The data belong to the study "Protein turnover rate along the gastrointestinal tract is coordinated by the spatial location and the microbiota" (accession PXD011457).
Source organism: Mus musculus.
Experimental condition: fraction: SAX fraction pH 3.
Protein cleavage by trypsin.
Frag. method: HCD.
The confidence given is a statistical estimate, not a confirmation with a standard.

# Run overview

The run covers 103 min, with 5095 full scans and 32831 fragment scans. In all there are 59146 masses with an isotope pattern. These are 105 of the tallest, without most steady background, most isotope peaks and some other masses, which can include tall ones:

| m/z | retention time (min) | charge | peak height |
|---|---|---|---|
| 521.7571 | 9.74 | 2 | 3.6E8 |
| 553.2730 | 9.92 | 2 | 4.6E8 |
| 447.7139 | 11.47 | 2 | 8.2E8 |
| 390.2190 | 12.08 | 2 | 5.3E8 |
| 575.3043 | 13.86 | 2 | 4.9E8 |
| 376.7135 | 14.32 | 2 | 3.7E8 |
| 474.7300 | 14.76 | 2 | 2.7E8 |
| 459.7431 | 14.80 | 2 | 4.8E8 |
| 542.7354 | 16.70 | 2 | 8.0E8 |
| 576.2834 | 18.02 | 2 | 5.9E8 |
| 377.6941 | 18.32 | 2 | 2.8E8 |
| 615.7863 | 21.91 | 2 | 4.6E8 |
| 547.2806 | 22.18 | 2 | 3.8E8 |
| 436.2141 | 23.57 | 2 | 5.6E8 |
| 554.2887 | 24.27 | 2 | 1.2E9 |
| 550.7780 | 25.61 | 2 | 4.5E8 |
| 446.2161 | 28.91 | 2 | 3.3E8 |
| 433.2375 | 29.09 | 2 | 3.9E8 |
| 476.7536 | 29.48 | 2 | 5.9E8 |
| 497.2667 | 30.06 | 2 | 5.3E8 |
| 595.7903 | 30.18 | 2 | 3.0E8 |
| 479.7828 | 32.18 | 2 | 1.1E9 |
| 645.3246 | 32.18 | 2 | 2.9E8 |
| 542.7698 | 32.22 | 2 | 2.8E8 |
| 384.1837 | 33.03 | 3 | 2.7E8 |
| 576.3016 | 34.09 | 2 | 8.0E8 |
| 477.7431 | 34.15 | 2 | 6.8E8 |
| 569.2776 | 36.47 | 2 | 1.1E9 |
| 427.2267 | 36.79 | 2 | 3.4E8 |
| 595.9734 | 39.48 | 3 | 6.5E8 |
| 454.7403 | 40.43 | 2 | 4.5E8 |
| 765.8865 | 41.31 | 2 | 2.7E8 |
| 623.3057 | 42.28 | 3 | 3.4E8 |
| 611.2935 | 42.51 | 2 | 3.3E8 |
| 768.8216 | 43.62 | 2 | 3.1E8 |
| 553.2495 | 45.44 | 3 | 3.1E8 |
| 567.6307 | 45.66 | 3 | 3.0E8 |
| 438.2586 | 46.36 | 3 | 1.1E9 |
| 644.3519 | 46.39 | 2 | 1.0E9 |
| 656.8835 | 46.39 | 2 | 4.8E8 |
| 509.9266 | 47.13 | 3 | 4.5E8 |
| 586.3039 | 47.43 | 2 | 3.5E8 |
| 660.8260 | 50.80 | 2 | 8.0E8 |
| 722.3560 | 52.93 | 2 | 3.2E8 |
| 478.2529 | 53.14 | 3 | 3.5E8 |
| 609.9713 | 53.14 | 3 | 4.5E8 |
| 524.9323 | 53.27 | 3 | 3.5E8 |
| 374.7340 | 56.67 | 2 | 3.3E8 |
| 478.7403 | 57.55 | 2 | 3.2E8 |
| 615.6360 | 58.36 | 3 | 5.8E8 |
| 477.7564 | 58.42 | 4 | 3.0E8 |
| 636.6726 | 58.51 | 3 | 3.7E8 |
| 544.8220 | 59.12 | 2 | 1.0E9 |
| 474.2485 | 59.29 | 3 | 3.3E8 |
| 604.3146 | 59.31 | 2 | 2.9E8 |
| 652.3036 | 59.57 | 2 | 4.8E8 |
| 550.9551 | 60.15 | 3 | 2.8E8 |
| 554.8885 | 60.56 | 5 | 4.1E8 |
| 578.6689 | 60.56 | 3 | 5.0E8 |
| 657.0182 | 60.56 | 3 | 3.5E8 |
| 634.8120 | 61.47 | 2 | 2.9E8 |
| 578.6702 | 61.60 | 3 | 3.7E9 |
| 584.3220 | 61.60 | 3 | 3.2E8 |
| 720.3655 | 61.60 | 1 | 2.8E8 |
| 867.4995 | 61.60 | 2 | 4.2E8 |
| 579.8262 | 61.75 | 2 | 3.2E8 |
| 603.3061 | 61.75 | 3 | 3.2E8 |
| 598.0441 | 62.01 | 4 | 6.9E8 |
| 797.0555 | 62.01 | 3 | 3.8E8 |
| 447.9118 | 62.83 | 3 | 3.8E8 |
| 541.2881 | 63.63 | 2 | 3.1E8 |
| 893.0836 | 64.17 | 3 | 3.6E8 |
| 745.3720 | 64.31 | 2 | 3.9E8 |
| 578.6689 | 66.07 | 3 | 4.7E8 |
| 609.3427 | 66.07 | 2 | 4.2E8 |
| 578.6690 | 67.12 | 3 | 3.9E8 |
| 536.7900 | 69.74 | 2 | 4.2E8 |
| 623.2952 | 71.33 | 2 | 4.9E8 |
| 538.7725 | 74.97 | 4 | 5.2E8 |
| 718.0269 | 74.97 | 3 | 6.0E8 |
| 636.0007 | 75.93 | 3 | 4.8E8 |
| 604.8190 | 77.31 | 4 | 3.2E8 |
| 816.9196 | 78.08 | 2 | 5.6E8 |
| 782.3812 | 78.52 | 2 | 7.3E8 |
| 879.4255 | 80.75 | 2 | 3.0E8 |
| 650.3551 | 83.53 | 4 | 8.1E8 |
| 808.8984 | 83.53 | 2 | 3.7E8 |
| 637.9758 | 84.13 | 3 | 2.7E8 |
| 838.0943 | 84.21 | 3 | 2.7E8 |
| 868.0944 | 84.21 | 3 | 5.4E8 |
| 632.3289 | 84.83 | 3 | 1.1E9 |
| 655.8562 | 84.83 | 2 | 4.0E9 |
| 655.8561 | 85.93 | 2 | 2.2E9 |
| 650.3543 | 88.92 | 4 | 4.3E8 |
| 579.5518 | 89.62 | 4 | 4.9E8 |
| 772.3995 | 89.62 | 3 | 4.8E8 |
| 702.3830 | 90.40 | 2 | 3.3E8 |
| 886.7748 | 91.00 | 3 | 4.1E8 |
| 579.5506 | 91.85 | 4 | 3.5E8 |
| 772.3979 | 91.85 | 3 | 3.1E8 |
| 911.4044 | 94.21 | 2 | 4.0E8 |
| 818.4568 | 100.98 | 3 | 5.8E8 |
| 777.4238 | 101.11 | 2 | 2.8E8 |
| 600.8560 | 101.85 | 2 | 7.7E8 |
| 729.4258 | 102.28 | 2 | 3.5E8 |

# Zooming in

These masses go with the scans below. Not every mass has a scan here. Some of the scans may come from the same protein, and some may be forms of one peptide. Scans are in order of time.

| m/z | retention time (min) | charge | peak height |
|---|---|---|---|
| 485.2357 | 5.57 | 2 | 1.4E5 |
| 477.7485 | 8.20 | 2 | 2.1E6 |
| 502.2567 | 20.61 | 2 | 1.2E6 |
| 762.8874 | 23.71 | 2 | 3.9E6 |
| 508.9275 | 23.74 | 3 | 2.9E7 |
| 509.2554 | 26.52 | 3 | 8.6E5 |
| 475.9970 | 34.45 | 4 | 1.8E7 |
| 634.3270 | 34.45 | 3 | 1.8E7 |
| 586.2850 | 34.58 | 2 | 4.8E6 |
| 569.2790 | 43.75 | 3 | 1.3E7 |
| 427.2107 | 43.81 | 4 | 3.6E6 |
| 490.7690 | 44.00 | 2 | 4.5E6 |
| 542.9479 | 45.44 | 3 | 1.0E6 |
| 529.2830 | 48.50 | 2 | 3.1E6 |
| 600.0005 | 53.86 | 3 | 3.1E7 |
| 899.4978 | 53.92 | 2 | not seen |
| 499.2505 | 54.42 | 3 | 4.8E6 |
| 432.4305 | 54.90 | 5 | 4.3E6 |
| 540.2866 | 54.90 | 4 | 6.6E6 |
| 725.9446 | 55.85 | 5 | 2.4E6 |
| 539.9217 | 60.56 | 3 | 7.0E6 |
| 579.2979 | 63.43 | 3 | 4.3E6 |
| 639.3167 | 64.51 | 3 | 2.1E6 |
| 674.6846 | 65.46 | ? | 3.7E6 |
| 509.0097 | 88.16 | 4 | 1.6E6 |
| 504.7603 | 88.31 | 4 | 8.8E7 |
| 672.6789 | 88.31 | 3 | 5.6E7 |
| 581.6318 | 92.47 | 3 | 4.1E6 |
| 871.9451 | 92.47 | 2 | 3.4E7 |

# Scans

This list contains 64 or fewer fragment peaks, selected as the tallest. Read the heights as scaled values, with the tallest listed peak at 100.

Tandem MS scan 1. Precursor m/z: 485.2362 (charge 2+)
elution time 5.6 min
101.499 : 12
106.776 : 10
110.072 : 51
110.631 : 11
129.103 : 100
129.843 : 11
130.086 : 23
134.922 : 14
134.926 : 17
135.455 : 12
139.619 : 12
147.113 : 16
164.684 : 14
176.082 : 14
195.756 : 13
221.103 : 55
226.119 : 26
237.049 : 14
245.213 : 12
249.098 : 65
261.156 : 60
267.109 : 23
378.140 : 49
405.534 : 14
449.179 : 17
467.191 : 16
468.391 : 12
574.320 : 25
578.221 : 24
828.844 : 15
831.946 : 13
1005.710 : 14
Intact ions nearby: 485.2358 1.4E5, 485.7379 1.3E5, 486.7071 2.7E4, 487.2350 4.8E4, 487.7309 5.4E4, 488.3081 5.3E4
Sequence: EHEAEINK
Estimated probability: 99%
Could also be: nothing close
Source protein: GRIP and coiled-coil domain-containing protein 2 (Gcc2, Q8CHG3)
Labelled peaks: imm(H) at 110.072, y1-H2O at 129.103, y1-NH3 at 130.086, y1 at 147.113, b2-H2O at 249.098, y2 at 261.156, b2 at 267.109, b3-H2O at 378.140, b4-H2O at 449.179, b4 at 467.191, y5 at 574.320, b5-H2O at 578.221

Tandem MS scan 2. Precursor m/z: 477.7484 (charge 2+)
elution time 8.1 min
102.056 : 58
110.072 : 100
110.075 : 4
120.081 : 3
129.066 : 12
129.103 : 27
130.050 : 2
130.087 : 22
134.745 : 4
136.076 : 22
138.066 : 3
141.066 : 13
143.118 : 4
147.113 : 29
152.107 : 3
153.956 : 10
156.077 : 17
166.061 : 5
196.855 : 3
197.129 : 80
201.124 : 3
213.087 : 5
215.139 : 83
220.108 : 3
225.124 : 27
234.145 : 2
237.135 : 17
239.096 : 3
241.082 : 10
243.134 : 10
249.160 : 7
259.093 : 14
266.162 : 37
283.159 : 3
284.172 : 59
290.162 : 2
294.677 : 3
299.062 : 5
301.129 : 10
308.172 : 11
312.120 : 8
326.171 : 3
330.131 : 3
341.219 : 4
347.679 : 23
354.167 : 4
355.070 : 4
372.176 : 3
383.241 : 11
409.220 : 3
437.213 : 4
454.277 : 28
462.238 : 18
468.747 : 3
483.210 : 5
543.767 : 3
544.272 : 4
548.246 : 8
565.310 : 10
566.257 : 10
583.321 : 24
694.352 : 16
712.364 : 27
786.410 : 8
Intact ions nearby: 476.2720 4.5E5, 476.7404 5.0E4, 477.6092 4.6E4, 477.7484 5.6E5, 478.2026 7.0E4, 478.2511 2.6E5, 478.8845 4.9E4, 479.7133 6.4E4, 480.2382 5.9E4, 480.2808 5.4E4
Sequence: ELEEAVHK
Estimated probability: 99%
Could also be: nothing close
Source protein: GRIP and coiled-coil domain-containing protein 2 (Gcc2, Q8CHG3)
Labelled peaks: a1 at 102.056, imm(H) at 110.072, y1-H2O at 129.103, y1-NH3 at 130.087, y1 at 147.113, a2 at 215.139, b2-H2O at 225.124, int VH at 237.135, int EE-H2O at 241.082, b2 at 243.134, int EE at 259.093, y2-H2O at 266.162, y5-H2O++ at 283.159, y2 at 284.172, int AVH at 308.172, int EEA-H2O at 312.120, int EEA at 330.131, y6-H2O++ at 347.679, b3-H2O at 354.167, b3 at 372.176, y3 at 383.241, int EAVH at 437.213, y4 at 454.277, prec-H2O++ at 468.747, b4-H2O at 483.210, y5-H2O at 565.310, y5 at 583.321, y6-H2O at 694.352, y6 at 712.364

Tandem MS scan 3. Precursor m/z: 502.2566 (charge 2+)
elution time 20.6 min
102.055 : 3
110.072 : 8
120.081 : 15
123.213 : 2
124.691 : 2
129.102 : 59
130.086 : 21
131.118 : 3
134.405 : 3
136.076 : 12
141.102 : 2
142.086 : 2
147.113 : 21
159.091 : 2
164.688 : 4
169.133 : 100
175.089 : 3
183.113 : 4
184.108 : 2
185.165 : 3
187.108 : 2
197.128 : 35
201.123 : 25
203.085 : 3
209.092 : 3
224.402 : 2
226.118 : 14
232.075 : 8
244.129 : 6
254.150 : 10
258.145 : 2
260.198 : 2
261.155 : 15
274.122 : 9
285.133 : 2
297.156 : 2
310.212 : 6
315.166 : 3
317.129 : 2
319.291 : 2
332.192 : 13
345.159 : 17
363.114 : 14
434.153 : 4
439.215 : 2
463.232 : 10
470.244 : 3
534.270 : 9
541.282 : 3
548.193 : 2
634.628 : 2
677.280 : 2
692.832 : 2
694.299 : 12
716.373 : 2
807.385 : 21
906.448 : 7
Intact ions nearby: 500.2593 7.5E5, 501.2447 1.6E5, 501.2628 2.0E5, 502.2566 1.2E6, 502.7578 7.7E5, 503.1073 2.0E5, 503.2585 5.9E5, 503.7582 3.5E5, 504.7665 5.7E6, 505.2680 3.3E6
Sequence: PVLC(+57.02)AMANK
Estimated probability: 99%
Could also be: nothing close
Source protein: 3-alpha-hydroxysteroid dehydrogenase type 1 (Akr1c14, Q91WT7)
Labelled peaks: y1-H2O at 129.102, y1-NH3 at 130.086, y1 at 147.113, a2 at 169.133, int AM-CO at 175.089, b2 at 197.128, int AM at 203.085, int C(+57.02)A at 232.075, y2-NH3 at 244.129, y2 at 261.155, int LC(+57.02) at 274.122, b3 at 310.212, y3-NH3 at 315.166, int MAN at 317.129, y3 at 332.192, int LC(+57.02)A at 345.159, int C(+57.02)AM at 363.114, int C(+57.02)AMA at 434.153, y4 at 463.232, b4 at 470.244, y5 at 534.270, b5 at 541.282, y6 at 694.299, y7 at 807.385, y8 at 906.448

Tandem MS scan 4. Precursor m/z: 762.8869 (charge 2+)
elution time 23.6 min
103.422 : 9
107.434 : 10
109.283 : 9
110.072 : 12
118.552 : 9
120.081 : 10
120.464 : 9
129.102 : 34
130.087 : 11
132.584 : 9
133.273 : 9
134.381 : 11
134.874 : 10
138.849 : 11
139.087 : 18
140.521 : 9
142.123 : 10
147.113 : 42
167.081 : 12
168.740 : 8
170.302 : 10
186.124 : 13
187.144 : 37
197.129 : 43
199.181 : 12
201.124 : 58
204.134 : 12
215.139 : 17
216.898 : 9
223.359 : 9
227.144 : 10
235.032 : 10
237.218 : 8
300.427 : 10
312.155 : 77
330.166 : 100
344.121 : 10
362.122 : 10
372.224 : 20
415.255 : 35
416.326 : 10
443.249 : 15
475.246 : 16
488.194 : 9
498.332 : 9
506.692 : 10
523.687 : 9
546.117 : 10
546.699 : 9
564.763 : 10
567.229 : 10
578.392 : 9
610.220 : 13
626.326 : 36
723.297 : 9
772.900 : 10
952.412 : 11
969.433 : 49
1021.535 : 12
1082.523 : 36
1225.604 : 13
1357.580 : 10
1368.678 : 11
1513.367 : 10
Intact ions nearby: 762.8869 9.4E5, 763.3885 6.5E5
Sequence: LTDIINNDHENVK
Estimated probability: 99%
Could also be: nothing close
Source protein: Glycerol-3-phosphate dehydrogenase 1-like protein (Gpd1l, Q3ULJ0)
Labelled peaks: imm(H) at 110.072, y1-H2O at 129.102, y1-NH3 at 130.087, y1 at 147.113, a2 at 187.144, b2-H2O at 197.129, b2 at 215.139, b3-H2O at 312.155, b3 at 330.166, int NND at 344.121, a4 at 415.255, b4 at 443.249, y5 at 626.326, y8-NH3 at 952.412, y8 at 969.433, y9 at 1082.523

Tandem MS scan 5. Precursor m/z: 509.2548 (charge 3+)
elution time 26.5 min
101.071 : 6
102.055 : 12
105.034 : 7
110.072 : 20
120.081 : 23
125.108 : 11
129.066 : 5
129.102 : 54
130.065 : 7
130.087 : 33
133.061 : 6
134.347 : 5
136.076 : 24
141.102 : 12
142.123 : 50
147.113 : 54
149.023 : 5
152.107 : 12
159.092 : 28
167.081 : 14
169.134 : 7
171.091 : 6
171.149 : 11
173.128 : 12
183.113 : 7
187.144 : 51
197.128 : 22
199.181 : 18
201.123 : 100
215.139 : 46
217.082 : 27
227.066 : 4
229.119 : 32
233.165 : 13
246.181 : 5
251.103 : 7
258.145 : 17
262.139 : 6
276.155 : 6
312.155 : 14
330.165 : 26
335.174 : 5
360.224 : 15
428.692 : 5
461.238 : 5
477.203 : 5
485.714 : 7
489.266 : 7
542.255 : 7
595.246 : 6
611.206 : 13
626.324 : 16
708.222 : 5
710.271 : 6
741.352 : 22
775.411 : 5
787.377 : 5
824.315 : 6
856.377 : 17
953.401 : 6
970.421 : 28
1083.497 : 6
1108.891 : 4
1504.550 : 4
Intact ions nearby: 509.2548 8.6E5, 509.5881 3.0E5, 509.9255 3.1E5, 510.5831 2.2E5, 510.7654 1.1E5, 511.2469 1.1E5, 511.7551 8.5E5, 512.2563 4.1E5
Relative to scan 4, the neutral mass is about 0.98 Da heavier. Recurring here: that scan's b2, b3, y1 and y5. Shifted by that mass: that scan's y8 to 970.421, y9 to 1083.497.
Sequence: LTDIINN(+0.98)DHENVK
Estimated probability: 99%
Could also be: nothing close
Source protein: Glycerol-3-phosphate dehydrogenase 1-like protein (Gpd1l, Q3ULJ0)
Labelled peaks: imm(E) at 102.055, imm(H) at 110.072, y1-H2O at 129.102, y1-NH3 at 130.087, y1 at 147.113, a2 at 187.144, b2-H2O at 197.128, int DI-CO at 201.123, b2 at 215.139, int TD at 217.082, int DI at 229.119, y2 at 246.181, b3-H2O at 312.155, b3 at 330.165, y3 at 360.224, y7++ at 428.692, y8-NH3++ at 477.203, y8++ at 485.714, y4 at 489.266, y9++ at 542.255, y5 at 626.324, y6 at 741.352, y7 at 856.377, y8-NH3 at 953.401, y8 at 970.421, y9 at 1083.497

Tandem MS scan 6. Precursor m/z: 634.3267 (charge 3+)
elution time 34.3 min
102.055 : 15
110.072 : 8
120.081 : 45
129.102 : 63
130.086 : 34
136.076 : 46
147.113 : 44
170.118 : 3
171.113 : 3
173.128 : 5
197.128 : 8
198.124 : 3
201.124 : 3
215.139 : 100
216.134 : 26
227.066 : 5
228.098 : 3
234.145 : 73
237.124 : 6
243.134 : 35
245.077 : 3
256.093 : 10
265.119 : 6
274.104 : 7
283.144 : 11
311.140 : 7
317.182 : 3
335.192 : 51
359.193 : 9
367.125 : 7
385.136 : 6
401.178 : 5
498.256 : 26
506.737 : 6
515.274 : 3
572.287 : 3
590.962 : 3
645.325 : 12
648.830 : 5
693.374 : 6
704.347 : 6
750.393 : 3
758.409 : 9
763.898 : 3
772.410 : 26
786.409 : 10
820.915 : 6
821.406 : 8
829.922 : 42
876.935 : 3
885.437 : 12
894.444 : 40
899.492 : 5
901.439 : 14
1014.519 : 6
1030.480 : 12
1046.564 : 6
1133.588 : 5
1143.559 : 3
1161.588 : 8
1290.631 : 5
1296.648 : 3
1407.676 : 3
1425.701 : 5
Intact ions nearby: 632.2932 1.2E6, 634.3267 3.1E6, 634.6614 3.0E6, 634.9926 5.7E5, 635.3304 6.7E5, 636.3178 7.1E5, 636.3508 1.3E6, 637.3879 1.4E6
Sequence: IEDGTVKREDIFYTSK
Estimated probability: 99%
Could also be: nothing close
Source protein: 3-alpha-hydroxysteroid dehydrogenase type 1 (Akr1c14, Q91WT7)
Labelled peaks: imm(E) at 102.055, imm(F) at 120.081, y1-H2O at 129.102, y1-NH3 at 130.086, imm(Y) at 136.076, y1 at 147.113, int TV-CO at 173.128, int TV at 201.124, a2 at 215.139, y2-H2O at 216.134, int ED-H2O at 227.066, y2 at 234.145, int YT-CO at 237.124, b2 at 243.134, int ED at 245.077, int DGT-H2O at 256.093, int YT at 265.119, int DGT at 274.104, int FY-CO at 283.144, int FY at 311.140, y3-H2O at 317.182, y3 at 335.192, int RED at 401.178, y4 at 498.256, y13+++ at 515.274, b10++ at 572.287, y5 at 645.325, y11++ at 693.374, y6 at 758.409, y13-NH3++ at 763.898, y13++ at 772.410, y14-H2O++ at 820.915, y14-NH3++ at 821.406, y14++ at 829.922, y15-H2O++ at 885.437, y15++ at 894.444, b8 at 899.492, b10 at 1143.559

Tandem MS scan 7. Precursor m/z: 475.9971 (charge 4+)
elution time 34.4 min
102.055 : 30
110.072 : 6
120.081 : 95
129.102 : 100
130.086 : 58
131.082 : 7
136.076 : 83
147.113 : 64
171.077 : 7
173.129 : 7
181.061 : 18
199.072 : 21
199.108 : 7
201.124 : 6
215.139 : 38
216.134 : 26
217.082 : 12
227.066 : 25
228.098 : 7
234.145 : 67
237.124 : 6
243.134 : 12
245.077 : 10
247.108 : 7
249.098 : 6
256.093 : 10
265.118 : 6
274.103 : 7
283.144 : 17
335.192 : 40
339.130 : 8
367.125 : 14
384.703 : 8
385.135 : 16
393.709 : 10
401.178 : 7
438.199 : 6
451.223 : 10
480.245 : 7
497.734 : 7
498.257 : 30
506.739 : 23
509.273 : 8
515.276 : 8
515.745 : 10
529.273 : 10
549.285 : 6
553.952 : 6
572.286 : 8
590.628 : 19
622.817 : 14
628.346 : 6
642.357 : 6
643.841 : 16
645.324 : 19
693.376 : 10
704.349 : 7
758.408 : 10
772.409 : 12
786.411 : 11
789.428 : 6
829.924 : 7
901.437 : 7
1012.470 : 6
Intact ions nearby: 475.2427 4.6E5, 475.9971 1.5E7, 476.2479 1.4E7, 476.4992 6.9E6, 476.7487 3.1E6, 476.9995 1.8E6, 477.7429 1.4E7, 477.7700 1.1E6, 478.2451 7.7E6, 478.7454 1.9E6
The same neutral mass as scan 6, in a different charge state and at about the same time. Recurring here: that scan's y3, y4, y5, y6, y11++, y13++, y13+++ and y14++.
Sequence: IEDGTVKREDIFYTSK
Estimated probability: 99%
Could also be: nothing close
Source protein: 3-alpha-hydroxysteroid dehydrogenase type 1 (Akr1c14, Q91WT7)
Labelled peaks: imm(E) at 102.055, imm(F) at 120.081, y1-H2O at 129.102, y1-NH3 at 130.086, imm(Y) at 136.076, y1 at 147.113, int TV-CO at 173.129, int TV at 201.124, a2 at 215.139, y2-H2O at 216.134, int ED-CO at 217.082, int ED-H2O at 227.066, y2 at 234.145, int YT-CO at 237.124, b2 at 243.134, int ED at 245.077, int YT-H2O at 247.108, int DGT-H2O at 256.093, int YT at 265.118, int DGT at 274.103, y3 at 335.192, int RED at 401.178, y4-H2O at 480.245, y4 at 498.257, y13+++ at 515.276, int KRED at 529.273, b10++ at 572.286, y10++ at 643.841, y5 at 645.324, y11++ at 693.376, y6 at 758.408, y13++ at 772.409, y14++ at 829.924

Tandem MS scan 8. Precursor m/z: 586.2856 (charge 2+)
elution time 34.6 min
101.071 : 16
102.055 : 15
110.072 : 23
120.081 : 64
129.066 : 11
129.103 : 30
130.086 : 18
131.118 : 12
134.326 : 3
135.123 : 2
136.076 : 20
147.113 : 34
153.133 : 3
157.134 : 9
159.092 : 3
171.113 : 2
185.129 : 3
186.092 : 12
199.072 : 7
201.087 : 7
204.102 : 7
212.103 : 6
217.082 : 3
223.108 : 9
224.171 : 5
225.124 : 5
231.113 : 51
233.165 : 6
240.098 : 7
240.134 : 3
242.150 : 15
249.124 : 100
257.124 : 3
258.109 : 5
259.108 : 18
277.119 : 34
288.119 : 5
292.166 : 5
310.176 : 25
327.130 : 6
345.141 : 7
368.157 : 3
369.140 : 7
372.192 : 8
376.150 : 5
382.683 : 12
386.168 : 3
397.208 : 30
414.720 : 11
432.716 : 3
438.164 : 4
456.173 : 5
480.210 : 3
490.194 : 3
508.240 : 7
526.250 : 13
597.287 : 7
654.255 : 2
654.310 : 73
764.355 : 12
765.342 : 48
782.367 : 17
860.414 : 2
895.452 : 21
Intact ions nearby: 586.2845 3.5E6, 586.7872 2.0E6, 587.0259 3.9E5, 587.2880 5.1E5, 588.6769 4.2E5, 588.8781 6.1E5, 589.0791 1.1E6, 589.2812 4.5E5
Sequence: EFLQGAESYK
Estimated probability: 99%
Could also be: nothing close
Source protein: GRIP and coiled-coil domain-containing protein 2 (Gcc2, Q8CHG3)
Labelled peaks: imm(Q) at 101.071, a1 at 102.055, imm(F) at 120.081, int GA at 129.066, y1-H2O at 129.103, y1-NH3 at 130.086, imm(Y) at 136.076, y1 at 147.113, int ES-H2O at 199.072, int AE at 201.087, int ES at 217.082, int GAE-H2O at 240.098, int LQ at 242.150, a2 at 249.124, int QGA at 257.124, int GAE at 258.109, b2-H2O at 259.108, b2 at 277.119, int AES at 288.119, y2-H2O at 292.166, y2 at 310.176, int GAES at 345.141, b3-H2O at 372.192, y7-H2O++ at 382.683, int QGAE at 386.168, y3 at 397.208, y4-H2O at 508.240, y4 at 526.250, y5 at 597.287, y6 at 654.310, y7-H2O at 764.355, y7-NH3 at 765.342, y7 at 782.367, y8 at 895.452

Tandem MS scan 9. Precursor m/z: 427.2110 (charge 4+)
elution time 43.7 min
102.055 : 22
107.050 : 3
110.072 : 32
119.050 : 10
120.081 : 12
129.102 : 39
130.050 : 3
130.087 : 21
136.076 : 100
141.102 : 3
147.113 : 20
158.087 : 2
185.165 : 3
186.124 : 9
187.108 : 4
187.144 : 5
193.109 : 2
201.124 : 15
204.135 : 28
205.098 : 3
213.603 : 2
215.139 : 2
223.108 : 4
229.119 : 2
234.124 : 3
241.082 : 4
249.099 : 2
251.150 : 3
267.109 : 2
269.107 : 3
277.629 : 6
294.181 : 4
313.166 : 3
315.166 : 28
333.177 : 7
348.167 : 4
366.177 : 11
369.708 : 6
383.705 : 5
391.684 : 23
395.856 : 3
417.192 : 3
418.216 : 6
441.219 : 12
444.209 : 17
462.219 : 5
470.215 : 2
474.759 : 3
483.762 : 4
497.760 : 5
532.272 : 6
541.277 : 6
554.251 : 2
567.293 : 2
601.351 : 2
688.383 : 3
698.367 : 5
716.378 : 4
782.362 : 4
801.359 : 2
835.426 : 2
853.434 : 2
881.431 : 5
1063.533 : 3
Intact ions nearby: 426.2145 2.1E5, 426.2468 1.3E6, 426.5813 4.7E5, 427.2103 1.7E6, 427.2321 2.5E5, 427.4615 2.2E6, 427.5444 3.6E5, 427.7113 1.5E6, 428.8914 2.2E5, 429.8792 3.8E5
Sequence: DLHMERVISYEEGK
Estimated probability: 99%
Could also be: nothing close
Source protein: GTP-binding protein Rheb (Rheb, Q921J2)
Labelled peaks: imm(E) at 102.055, imm(H) at 110.072, y1-H2O at 129.102, y1-NH3 at 130.087, imm(Y) at 136.076, y1 at 147.113, y3-H2O++ at 158.087, y2-H2O at 186.124, y2-NH3 at 187.108, a2 at 201.124, y2 at 204.135, b2 at 229.119, int LH at 251.150, int HM at 269.107, y3-H2O at 315.166, y3 at 333.177, b3-H2O at 348.167, b3 at 366.177, b6++ at 391.684, int MER at 417.192, b7++ at 441.219, y4-H2O at 444.209, y4 at 462.219, b8++ at 497.760, b9-H2O++ at 532.272, b9++ at 541.277, int HMER at 554.251, b6 at 782.362, a7 at 853.434, b7 at 881.431, b9-H2O at 1063.533

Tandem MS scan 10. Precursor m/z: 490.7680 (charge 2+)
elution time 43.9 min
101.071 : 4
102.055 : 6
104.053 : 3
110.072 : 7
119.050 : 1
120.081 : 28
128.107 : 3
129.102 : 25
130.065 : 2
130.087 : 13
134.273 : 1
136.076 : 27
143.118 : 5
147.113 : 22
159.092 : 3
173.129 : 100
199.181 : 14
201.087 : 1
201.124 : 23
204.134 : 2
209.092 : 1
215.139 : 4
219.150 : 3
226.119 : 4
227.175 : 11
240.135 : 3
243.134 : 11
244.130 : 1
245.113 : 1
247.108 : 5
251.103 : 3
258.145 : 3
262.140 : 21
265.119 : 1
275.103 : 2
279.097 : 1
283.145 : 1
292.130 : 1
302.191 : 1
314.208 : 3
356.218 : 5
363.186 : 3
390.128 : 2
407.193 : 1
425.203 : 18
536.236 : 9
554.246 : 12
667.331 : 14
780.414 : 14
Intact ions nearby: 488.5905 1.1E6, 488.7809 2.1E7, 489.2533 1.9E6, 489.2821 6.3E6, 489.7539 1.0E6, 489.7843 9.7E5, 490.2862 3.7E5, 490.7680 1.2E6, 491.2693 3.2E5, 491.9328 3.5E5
Sequence: SLLLEYDK
Estimated probability: 99%
Could also be: nothing close
Source protein: GRIP and coiled-coil domain-containing protein 2 (Gcc2, Q8CHG3)
Labelled peaks: imm(E) at 102.055, y1-H2O at 129.102, y1-NH3 at 130.087, imm(Y) at 136.076, y1 at 147.113, a2 at 173.129, int LL-CO at 199.181, b2 at 201.124, int LE-CO at 215.139, int LL at 227.175, int LE at 243.134, y2-H2O at 244.130, y2-NH3 at 245.113, int YD-CO at 251.103, y2 at 262.140, int YD at 279.097, b3 at 314.208, int LLE at 356.218, y3-H2O at 407.193, y3 at 425.203, y4-H2O at 536.236, y4 at 554.246, y5 at 667.331, y6 at 780.414

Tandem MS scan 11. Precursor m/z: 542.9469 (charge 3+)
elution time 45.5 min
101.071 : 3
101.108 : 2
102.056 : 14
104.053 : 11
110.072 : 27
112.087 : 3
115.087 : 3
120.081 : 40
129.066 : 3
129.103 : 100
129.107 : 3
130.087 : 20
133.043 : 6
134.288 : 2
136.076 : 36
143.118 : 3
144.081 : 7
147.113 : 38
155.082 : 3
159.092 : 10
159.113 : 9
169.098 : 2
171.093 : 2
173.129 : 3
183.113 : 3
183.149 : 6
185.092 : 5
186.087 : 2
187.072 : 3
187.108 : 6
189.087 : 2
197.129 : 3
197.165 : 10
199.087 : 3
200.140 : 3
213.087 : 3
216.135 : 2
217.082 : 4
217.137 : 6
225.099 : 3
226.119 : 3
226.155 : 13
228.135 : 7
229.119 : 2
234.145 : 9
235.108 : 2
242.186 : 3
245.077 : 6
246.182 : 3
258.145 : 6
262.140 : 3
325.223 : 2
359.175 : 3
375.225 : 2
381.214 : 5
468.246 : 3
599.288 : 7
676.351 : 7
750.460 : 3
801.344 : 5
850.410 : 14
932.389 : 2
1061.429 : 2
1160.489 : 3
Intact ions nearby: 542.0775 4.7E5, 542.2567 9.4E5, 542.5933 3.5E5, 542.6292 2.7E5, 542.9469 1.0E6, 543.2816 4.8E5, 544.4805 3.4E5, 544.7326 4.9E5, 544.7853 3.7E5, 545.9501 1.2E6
Sequence: KIPKVEMSDMSFSK
Estimated probability: 99%
Could also be: nothing close
Source protein: Beta-2-microglobulin (B2m, P01887)
Labelled peaks: a1 at 101.108, imm(E) at 102.056, imm(M) at 104.053, imm(F) at 120.081, y1-H2O at 129.103, y1-NH3 at 130.087, y1 at 147.113, y2-H2O at 216.135, y2 at 234.145, b2 at 242.186, int PKV at 325.223, y3 at 381.214, y4 at 468.246, y5 at 599.288, y7 at 801.344, y8 at 932.389, y9 at 1061.429, y10 at 1160.489

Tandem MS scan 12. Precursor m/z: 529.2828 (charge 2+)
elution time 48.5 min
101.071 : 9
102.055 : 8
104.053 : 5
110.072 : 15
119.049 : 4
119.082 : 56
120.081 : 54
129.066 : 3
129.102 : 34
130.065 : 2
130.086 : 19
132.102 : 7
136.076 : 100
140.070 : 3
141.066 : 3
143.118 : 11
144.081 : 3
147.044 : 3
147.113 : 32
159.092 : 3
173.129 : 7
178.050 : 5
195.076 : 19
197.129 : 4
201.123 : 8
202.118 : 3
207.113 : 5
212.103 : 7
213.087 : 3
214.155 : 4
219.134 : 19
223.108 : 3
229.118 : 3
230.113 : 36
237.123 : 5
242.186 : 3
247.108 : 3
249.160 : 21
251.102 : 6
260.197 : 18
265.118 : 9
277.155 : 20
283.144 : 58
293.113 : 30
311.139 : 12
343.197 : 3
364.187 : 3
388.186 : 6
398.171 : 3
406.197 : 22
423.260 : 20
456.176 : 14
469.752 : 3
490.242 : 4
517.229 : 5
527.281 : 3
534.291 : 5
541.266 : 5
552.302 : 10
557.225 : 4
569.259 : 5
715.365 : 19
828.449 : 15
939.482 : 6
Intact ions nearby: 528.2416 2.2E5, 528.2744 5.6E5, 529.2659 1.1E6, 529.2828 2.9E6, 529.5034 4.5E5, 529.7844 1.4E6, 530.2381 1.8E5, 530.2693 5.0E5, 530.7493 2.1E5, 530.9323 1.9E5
Sequence: TQLYEYLK
Estimated probability: 99%
Could also be: nothing close
Source protein: GRIP and coiled-coil domain-containing protein 2 (Gcc2, Q8CHG3)
Labelled peaks: imm(Q) at 101.071, imm(E) at 102.055, y1-H2O at 129.102, y1-NH3 at 130.086, imm(Y) at 136.076, y1 at 147.113, a2 at 202.118, b2-H2O at 212.103, b2-NH3 at 213.087, b2 at 230.113, y2-H2O at 242.186, y2 at 260.197, b3 at 343.197, int LYE-H2O at 388.186, int LYE at 406.197, y3 at 423.260, int YEY at 456.176, y7-H2O++ at 469.752, y4-H2O at 534.291, y4 at 552.302, int LYEY at 569.259, y5 at 715.365, y6 at 828.449, y7-NH3 at 939.482

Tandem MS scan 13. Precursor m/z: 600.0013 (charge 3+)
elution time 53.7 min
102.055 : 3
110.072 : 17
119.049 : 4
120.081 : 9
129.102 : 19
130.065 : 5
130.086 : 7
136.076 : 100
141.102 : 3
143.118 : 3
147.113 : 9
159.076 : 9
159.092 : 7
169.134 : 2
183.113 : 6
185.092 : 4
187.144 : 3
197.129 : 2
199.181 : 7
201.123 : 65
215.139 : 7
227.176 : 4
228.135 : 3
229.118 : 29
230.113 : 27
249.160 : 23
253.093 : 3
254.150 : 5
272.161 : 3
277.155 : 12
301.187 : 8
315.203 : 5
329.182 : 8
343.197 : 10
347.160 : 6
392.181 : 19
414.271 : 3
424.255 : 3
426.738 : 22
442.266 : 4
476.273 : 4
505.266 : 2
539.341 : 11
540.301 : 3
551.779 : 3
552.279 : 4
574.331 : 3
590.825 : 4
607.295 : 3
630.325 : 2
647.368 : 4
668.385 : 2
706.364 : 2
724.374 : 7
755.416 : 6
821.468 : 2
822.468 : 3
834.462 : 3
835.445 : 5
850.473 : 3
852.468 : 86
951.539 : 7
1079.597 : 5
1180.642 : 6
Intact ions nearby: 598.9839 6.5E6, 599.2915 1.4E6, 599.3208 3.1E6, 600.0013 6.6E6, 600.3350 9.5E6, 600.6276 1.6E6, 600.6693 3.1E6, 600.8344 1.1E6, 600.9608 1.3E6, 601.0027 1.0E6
Sequence: DLYILTGAVPSEHRVK
Estimated probability: 99%
Could also be: nothing close
Source protein: Endonuclease domain-containing 1 protein (Endod1, Q8C522)
Labelled peaks: imm(E) at 102.055, imm(H) at 110.072, y1-H2O at 129.102, y1-NH3 at 130.086, imm(Y) at 136.076, y1 at 147.113, int TG at 159.076, int VP-CO at 169.134, int PS at 185.092, int LT-CO at 187.144, int VP at 197.129, int IL-CO at 199.181, a2 at 201.123, int LT at 215.139, int IL at 227.176, int GAV at 228.135, b2 at 229.118, int TGA at 230.113, int LY-CO at 249.160, int LTG-H2O at 254.150, int LTG at 272.161, int LY at 277.155, int TGAV at 329.182, int LTGA at 343.197, b3 at 392.181, y7++ at 426.738, y8++ at 476.273, b4 at 505.266, y4 at 539.341, y10++ at 540.301, y11++ at 590.825, int PSEHR at 607.295, y12++ at 647.368, y5 at 668.385, int PSEHRV at 706.364, y6 at 755.416, y7-H2O at 834.462, y7-NH3 at 835.445, y7 at 852.468, y8 at 951.539, y10 at 1079.597, y11 at 1180.642

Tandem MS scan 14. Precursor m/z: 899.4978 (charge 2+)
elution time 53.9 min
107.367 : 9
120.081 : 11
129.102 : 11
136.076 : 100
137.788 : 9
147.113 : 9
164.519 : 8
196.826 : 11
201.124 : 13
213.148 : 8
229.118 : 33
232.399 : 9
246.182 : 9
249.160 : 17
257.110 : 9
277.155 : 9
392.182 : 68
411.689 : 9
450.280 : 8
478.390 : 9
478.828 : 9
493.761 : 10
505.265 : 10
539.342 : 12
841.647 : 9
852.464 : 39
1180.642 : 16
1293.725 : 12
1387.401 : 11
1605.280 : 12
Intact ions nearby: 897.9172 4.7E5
Same neutral mass as scan 13, in a different charge state and at about the same time. The peaks in common include that scan's b2, b3, b4, y1, y4, y7 and y11.
Sequence: DLYILTGAVPSEHRVK
Estimated probability: 99%
Could also be: nothing close
Source protein: Endonuclease domain-containing 1 protein (Endod1, Q8C522)
Labelled peaks: y1-H2O at 129.102, imm(Y) at 136.076, y1 at 147.113, a2 at 201.124, b2 at 229.118, y2 at 246.182, int LY-CO at 249.160, int LY at 277.155, b3 at 392.182, b4 at 505.265, y4 at 539.342, y7 at 852.464, y11 at 1180.642, y12 at 1293.725

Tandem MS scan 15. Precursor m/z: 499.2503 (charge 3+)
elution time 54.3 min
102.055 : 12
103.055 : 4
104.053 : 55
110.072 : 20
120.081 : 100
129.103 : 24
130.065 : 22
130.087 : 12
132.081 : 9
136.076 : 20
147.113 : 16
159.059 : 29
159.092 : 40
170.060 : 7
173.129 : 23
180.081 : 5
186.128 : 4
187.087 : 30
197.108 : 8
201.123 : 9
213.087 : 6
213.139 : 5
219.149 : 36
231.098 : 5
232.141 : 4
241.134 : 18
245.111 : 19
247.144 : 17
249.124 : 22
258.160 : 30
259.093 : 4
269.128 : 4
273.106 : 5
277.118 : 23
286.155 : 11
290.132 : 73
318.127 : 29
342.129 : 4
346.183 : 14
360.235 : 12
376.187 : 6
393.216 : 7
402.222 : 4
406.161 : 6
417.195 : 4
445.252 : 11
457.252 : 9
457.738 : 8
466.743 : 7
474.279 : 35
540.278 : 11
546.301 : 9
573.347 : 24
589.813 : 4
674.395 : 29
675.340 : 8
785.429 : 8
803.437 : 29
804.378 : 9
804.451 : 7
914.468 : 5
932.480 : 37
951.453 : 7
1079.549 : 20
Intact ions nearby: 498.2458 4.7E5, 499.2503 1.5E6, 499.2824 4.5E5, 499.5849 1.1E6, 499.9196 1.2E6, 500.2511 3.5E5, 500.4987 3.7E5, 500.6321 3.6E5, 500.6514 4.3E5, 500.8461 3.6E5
Sequence: MWVFEETVNGRK
Estimated probability: 99%
Could also be: nothing close
Source protein: Glycerol-3-phosphate dehydrogenase 1-like protein (Gpd1l, Q3ULJ0)
Labelled peaks: imm(E) at 102.055, imm(M) at 104.053, imm(F) at 120.081, y1-H2O at 129.103, y1-NH3 at 130.087, y1 at 147.113, imm(W) at 159.092, int TV-CO at 173.129, int TV at 201.123, int ET-H2O at 213.087, int VF-CO at 219.149, int ET at 231.098, int VF at 247.144, int FE-CO at 249.124, int WV-CO at 258.160, int EE at 259.093, int FE at 277.118, int WV at 286.155, a2 at 290.132, b2 at 318.127, y3 at 360.235, int VFE at 376.187, y7-H2O++ at 393.216, y7++ at 402.222, int FEE at 406.161, b3 at 417.195, y4-NH3 at 457.252, y8-H2O++ at 457.738, y8++ at 466.743, y4 at 474.279, y9++ at 540.278, y5 at 573.347, y10++ at 589.813, y6 at 674.395, y7-H2O at 785.429, y7 at 803.437, y8-H2O at 914.468, y8 at 932.480, y9 at 1079.549

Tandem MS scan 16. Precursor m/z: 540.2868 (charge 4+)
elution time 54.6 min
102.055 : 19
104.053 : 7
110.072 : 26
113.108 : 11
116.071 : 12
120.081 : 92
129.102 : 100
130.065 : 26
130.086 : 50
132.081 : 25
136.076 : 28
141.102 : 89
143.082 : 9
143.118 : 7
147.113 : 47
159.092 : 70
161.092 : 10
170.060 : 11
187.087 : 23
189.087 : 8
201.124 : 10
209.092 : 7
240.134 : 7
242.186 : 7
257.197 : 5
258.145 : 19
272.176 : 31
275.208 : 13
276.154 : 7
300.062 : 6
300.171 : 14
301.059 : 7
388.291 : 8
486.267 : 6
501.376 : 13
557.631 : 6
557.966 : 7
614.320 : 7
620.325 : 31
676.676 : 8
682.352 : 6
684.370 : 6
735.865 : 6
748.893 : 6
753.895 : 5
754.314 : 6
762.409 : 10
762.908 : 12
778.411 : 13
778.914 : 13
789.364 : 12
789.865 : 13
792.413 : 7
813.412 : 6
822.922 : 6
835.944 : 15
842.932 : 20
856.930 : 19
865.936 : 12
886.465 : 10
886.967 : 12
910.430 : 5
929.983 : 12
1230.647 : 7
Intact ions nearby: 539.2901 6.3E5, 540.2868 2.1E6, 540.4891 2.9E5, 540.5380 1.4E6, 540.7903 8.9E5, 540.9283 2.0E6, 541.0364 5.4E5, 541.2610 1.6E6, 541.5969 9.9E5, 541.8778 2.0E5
Sequence: LWSTFHRPELVRSC(+57.02)LEK
Estimated probability: 99%
Could also be: nothing close
Source protein: 3-alpha-hydroxysteroid dehydrogenase type 1 (Akr1c14, Q91WT7)
Labelled peaks: imm(E) at 102.055, imm(H) at 110.072, imm(F) at 120.081, y1-H2O at 129.102, y1-NH3 at 130.086, y1 at 147.113, imm(W) at 159.092, int ST-CO at 161.092, int ST at 189.087, y2-H2O at 258.145, a2 at 272.176, y2 at 276.154, b2 at 300.171, y13+++ at 557.631, y13+++ isotope at 557.966, y15+++ at 620.325, y16+++ at 682.352, y12-NH3++ at 753.895, y12++ at 762.409, y12++ isotope at 762.908, y13++ at 835.944, y14++ at 886.465, y14++ isotope at 886.967, y15++ at 929.983, y10 at 1230.647

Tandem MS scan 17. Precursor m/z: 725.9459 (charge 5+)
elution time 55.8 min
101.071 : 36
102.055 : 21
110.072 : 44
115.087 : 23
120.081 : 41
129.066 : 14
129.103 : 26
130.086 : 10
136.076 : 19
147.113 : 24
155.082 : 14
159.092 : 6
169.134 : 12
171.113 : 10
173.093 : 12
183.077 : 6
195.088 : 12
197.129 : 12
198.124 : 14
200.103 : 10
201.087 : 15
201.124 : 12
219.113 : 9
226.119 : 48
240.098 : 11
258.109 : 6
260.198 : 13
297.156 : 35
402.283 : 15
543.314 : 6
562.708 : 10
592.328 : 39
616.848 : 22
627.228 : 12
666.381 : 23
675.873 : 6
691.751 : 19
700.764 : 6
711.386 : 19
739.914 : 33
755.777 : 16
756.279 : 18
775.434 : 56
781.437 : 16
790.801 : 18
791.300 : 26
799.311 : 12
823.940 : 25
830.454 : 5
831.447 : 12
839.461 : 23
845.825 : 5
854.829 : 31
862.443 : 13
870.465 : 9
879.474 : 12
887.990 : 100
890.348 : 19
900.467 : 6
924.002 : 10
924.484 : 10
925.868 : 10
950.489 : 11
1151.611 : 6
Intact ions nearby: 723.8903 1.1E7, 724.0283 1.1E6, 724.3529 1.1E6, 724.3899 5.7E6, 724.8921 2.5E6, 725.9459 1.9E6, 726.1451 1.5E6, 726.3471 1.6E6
Sequence: TPHGTSEEGHC(+57.02)EEEQAAPQAFVFGQNLRDRVK at M+1
Estimated probability: 90%
Could also be: nothing close
Source protein: Ran-binding protein 3 (Ranbp3, Q9CT10)
Labelled peaks: imm(Q) at 101.071, imm(E) at 102.055, imm(H) at 110.072, imm(F) at 120.081, y1-H2O at 129.103, y1-NH3 at 130.086, y1 at 147.113, a2 at 171.113, int HG at 195.088, int PQ-CO at 198.124, int QA at 200.103, int AF at 219.113, int PQ at 226.119, int EQ-H2O at 240.098, int EQ at 258.109, int APQ at 297.156, y3 at 402.283, y9++ at 543.314, y15+++ at 592.328, y10++ at 616.848, y11++ at 666.381, y12++ at 739.914, y13++ at 775.434, b14++ at 790.801, b14++ isotope at 791.300, y14-H2O++ at 830.454, y14++ at 839.461, b15-H2O++ at 845.825, b15++ at 854.829, y15-NH3++ at 879.474, y15++ at 887.990, b16++ at 890.348, b17++ at 925.868

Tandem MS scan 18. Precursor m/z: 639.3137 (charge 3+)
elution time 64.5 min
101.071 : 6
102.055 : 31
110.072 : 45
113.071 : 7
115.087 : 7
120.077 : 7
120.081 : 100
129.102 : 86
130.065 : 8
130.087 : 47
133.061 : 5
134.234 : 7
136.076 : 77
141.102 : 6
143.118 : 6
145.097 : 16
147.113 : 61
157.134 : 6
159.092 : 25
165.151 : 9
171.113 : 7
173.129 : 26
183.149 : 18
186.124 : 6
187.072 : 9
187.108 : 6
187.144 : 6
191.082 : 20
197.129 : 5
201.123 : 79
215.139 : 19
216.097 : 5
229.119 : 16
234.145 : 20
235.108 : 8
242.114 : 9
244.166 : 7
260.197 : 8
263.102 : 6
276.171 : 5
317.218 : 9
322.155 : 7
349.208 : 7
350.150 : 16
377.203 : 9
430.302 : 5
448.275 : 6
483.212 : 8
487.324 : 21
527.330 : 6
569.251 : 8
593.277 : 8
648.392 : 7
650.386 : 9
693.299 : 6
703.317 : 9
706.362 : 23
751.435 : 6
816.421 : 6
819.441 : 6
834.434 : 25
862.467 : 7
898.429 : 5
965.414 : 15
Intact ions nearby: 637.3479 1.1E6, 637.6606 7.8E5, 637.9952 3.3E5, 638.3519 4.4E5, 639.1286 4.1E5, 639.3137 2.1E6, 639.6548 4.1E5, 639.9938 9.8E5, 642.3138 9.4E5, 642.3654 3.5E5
Sequence: FDLRASC(+57.02)DAQ(+0.98)TYGIGLK
Estimated probability: 80%
Could also be: FDLRASC(+57.02)DAQTYGIGLK at M+1, 10%
Source protein: Electron transfer flavoprotein-ubiquinone oxidoreductase, mitochondrial (Etfdh, Q921G7)
Labelled peaks under the best match: imm(F) at 120.081, y1-H2O at 129.102, y1-NH3 at 130.087, imm(Y) at 136.076, y1 at 147.113, a2 at 235.108, y5++ at 244.166, y2 at 260.197, b2 at 263.102, y3 at 317.218, y4 at 430.302, b8++ at 483.212, y5 at 487.324, y6 at 650.386, y7 at 751.435, y8-H2O at 862.467, b8 at 965.414

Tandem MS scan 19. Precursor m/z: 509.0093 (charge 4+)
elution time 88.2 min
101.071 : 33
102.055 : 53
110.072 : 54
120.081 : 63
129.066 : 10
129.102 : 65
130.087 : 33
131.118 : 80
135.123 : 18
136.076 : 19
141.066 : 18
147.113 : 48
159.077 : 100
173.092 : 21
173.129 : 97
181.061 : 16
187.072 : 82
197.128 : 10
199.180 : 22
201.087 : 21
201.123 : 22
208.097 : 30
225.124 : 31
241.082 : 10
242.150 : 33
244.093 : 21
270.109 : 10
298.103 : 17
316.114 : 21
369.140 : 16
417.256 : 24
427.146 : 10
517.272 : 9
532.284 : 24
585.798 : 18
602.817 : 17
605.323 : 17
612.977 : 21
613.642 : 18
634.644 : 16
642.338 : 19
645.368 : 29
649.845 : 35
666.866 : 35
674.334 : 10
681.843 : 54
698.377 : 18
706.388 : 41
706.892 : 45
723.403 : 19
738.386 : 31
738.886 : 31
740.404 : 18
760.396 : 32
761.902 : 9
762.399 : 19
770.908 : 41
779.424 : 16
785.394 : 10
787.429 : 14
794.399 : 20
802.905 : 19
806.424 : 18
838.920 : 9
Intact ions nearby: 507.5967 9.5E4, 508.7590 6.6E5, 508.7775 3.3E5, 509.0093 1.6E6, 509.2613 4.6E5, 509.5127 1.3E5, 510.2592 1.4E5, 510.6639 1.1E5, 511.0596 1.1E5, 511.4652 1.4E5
Sequence: LQDAEIARLM(+15.99)DDLDRNK at M+1
Estimated probability: 99%
Could also be: nothing close
Source protein: Protein S100-A6 (S100a6, P14069)
Labelled peaks: imm(Q) at 101.071, imm(E) at 102.055, y1-H2O at 129.102, y1-NH3 at 130.087, y1 at 147.113, b2-NH3 at 225.124, b2 at 242.150, int DAE-H2O at 298.103, int DAE at 316.114, y3 at 417.256, y4 at 532.284, y5 at 645.368, y11-CH4SO++ at 649.845, y11++ at 681.843, y12-CH4SO++ at 706.388, y12-CH4SO++ isotope at 706.892, y12++ at 738.386, y12++ isotope at 738.886, y6 at 760.396, y13-CH4SO++ at 770.908, y13-NH3++ at 794.399, y13++ at 802.905

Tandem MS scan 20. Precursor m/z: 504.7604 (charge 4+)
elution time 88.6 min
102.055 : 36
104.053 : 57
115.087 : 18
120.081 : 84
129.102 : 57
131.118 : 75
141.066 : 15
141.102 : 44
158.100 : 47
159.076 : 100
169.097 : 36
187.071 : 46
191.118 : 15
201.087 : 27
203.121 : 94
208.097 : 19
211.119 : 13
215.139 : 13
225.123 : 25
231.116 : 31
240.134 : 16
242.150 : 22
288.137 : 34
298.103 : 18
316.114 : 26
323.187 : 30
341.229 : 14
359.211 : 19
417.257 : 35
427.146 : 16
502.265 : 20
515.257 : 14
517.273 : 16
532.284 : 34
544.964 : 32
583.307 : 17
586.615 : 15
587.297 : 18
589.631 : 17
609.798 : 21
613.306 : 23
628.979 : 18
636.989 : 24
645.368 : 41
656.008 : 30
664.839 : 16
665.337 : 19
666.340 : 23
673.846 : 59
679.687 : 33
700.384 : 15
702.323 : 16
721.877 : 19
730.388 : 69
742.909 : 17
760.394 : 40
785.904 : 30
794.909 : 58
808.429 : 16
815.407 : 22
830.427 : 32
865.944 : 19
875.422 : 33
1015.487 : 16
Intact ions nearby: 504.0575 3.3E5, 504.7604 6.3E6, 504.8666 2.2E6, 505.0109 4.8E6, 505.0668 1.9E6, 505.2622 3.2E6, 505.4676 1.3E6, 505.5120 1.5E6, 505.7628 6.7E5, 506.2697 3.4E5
Sequence: LQDAEIARLMDDLDRNK
Estimated probability: 99%
Could also be: nothing close
Source protein: Protein S100-A6 (S100a6, P14069)
Labelled peaks: imm(E) at 102.055, imm(M) at 104.053, y1-H2O at 129.102, b2-NH3 at 225.123, b2 at 242.150, int DAE-H2O at 298.103, int DAE at 316.114, y5++ at 323.187, int IAR at 341.229, y3 at 417.257, y4-NH3 at 515.257, y4 at 532.284, y5 at 645.368, y11-H2O++ at 664.839, y11-NH3++ at 665.337, y11++ at 673.846, y12-NH3++ at 721.877, y12++ at 730.388, y6 at 760.394, y13-H2O++ at 785.904, y13++ at 794.909, y14++ at 830.427, y7 at 875.422

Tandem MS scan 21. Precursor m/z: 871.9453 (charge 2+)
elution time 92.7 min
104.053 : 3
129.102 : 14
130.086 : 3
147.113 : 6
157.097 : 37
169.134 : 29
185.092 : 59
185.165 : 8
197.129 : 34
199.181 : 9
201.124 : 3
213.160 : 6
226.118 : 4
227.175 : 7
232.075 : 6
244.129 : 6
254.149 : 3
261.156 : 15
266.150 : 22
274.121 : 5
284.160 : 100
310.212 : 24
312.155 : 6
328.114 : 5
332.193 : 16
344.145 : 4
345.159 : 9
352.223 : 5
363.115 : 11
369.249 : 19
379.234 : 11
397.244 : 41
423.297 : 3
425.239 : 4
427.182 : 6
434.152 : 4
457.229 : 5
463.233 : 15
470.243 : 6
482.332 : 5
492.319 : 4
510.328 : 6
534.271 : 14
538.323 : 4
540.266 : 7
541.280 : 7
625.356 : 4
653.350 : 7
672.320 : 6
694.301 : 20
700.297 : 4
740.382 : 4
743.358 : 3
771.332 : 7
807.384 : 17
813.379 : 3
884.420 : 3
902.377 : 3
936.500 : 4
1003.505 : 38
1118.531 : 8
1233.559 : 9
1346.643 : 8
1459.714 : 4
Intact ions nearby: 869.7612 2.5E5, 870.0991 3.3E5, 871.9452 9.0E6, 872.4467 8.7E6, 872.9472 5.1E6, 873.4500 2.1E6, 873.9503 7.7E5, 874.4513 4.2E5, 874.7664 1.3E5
Relative to scan 3, the neutral mass is about 739.38 Da heavier. The peaks in common include scan 3's y1, y2, y3, y4, y5, y6 and y7. Shifted by that mass: scan 3's b2 to 936.500 (b9 here).
Sequence: SPVLLDDPVLC(+57.02)AMANK
Estimated probability: 99%
Could also be: nothing close
Source protein: 3-alpha-hydroxysteroid dehydrogenase type 1 (Akr1c14, Q91WT7)
Labelled peaks: imm(M) at 104.053, y1-H2O at 129.102, y1-NH3 at 130.086, y1 at 147.113, a2 at 157.097, int PV-CO at 169.134, b2 at 185.092, int VL-CO at 185.165, int PV at 197.129, int LL-CO at 199.181, int VL at 213.160, int LL at 227.175, int C(+57.02)A at 232.075, y2-NH3 at 244.129, y2 at 261.156, b3-H2O at 266.150, int LC(+57.02) at 274.121, b3 at 284.160, int PVL at 310.212, int DPV at 312.155, int DDP at 328.114, y3 at 332.193, int LDD at 344.145, int LC(+57.02)A at 345.159, int C(+57.02)AM at 363.115, a4 at 369.249, b4-H2O at 379.234, b4 at 397.244, int PVLL at 423.297, int DPVL at 425.239, int DDPV at 427.182, int C(+57.02)AMA at 434.152, int LLDD at 457.229, y4 at 463.233, int PVLC(+57.02) at 470.243, a5 at 482.332, b5-H2O at 492.319, b5 at 510.328, y5 at 534.271, int PVLLD at 538.323, int PVLC(+57.02)A at 541.280, b6 at 625.356, int PVLLDD at 653.350, int PVLC(+57.02)AM at 672.320, y6 at 694.301, b7 at 740.382, y7 at 807.384, b9 at 936.500, y9 at 1003.505, y10 at 1118.531, y11 at 1233.559, y12 at 1346.643, y13 at 1459.714

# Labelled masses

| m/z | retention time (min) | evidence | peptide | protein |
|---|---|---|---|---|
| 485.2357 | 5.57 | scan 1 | EHEAEINK | Gcc2 |
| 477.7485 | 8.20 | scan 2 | ELEEAVHK | Gcc2 |
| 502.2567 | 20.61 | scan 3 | PVLC(+57.02)AMANK | Akr1c14 |
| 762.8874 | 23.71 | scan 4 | LTDIINNDHENVK | Gpd1l |
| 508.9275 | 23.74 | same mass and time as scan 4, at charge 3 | LTDIINNDHENVK | Gpd1l |
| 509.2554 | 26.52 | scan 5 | LTDIINN(+0.98)DHENVK | Gpd1l |
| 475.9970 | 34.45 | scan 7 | IEDGTVKREDIFYTSK | Akr1c14 |
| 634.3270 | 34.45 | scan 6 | IEDGTVKREDIFYTSK | Akr1c14 |
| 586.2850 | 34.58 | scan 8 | EFLQGAESYK | Gcc2 |
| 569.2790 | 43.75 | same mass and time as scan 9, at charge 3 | DLHMERVISYEEGK | Rheb |
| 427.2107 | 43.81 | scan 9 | DLHMERVISYEEGK | Rheb |
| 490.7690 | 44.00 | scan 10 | SLLLEYDK | Gcc2 |
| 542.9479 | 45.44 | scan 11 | KIPKVEMSDMSFSK | B2m |
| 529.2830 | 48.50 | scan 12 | TQLYEYLK | Gcc2 |
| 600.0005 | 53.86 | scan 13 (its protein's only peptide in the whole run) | DLYILTGAVPSEHRVK | Endod1 (rests on one peptide) |
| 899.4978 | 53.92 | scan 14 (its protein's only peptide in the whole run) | DLYILTGAVPSEHRVK | Endod1 (rests on one peptide) |
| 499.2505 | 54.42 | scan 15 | MWVFEETVNGRK | Gpd1l |
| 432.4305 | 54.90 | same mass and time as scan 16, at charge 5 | LWSTFHRPELVRSC(+57.02)LEK | Akr1c14 |
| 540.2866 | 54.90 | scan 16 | LWSTFHRPELVRSC(+57.02)LEK | Akr1c14 |
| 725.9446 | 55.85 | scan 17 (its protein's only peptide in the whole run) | TPHGTSEEGHC(+57.02)EEEQAAPQAFVFGQNLRDRVK at M+1 | Ranbp3 (rests on one peptide) |
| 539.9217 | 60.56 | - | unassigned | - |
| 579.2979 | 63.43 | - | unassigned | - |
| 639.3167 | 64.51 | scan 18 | FDLRASC(+57.02)DAQ(+0.98)TYGIGLK (uncertain) | Etfdh |
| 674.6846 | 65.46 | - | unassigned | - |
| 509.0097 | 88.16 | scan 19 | LQDAEIARLM(+15.99)DDLDRNK at M+1 | S100a6 |
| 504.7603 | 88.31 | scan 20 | LQDAEIARLMDDLDRNK | S100a6 |
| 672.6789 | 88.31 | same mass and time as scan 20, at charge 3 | LQDAEIARLMDDLDRNK | S100a6 |
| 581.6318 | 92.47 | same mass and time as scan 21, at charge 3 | SPVLLDDPVLC(+57.02)AMANK | Akr1c14 |
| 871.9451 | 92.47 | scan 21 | SPVLLDDPVLC(+57.02)AMANK | Akr1c14 |

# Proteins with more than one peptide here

- Scans 1, 2, 8, 10 and 12: 5 peptides of GRIP and coiled-coil domain-containing protein 2 (Gcc2, Q8CHG3). These scans cover residues 154-161, 264-271, 748-755 and 1003-1020 of its 1680 residues.
- Scans 3, 6, 7, 16 and 21: 4 peptides of 3-alpha-hydroxysteroid dehydrogenase type 1 (Akr1c14, Q91WT7). These scans cover residues 69-101 and 232-247 of its 323 residues.
- Scans 4, 5 and 15: 2 peptides of Glycerol-3-phosphate dehydrogenase 1-like protein (Gpd1l, Q3ULJ0). These scans cover residues 40-64 of its 351 residues.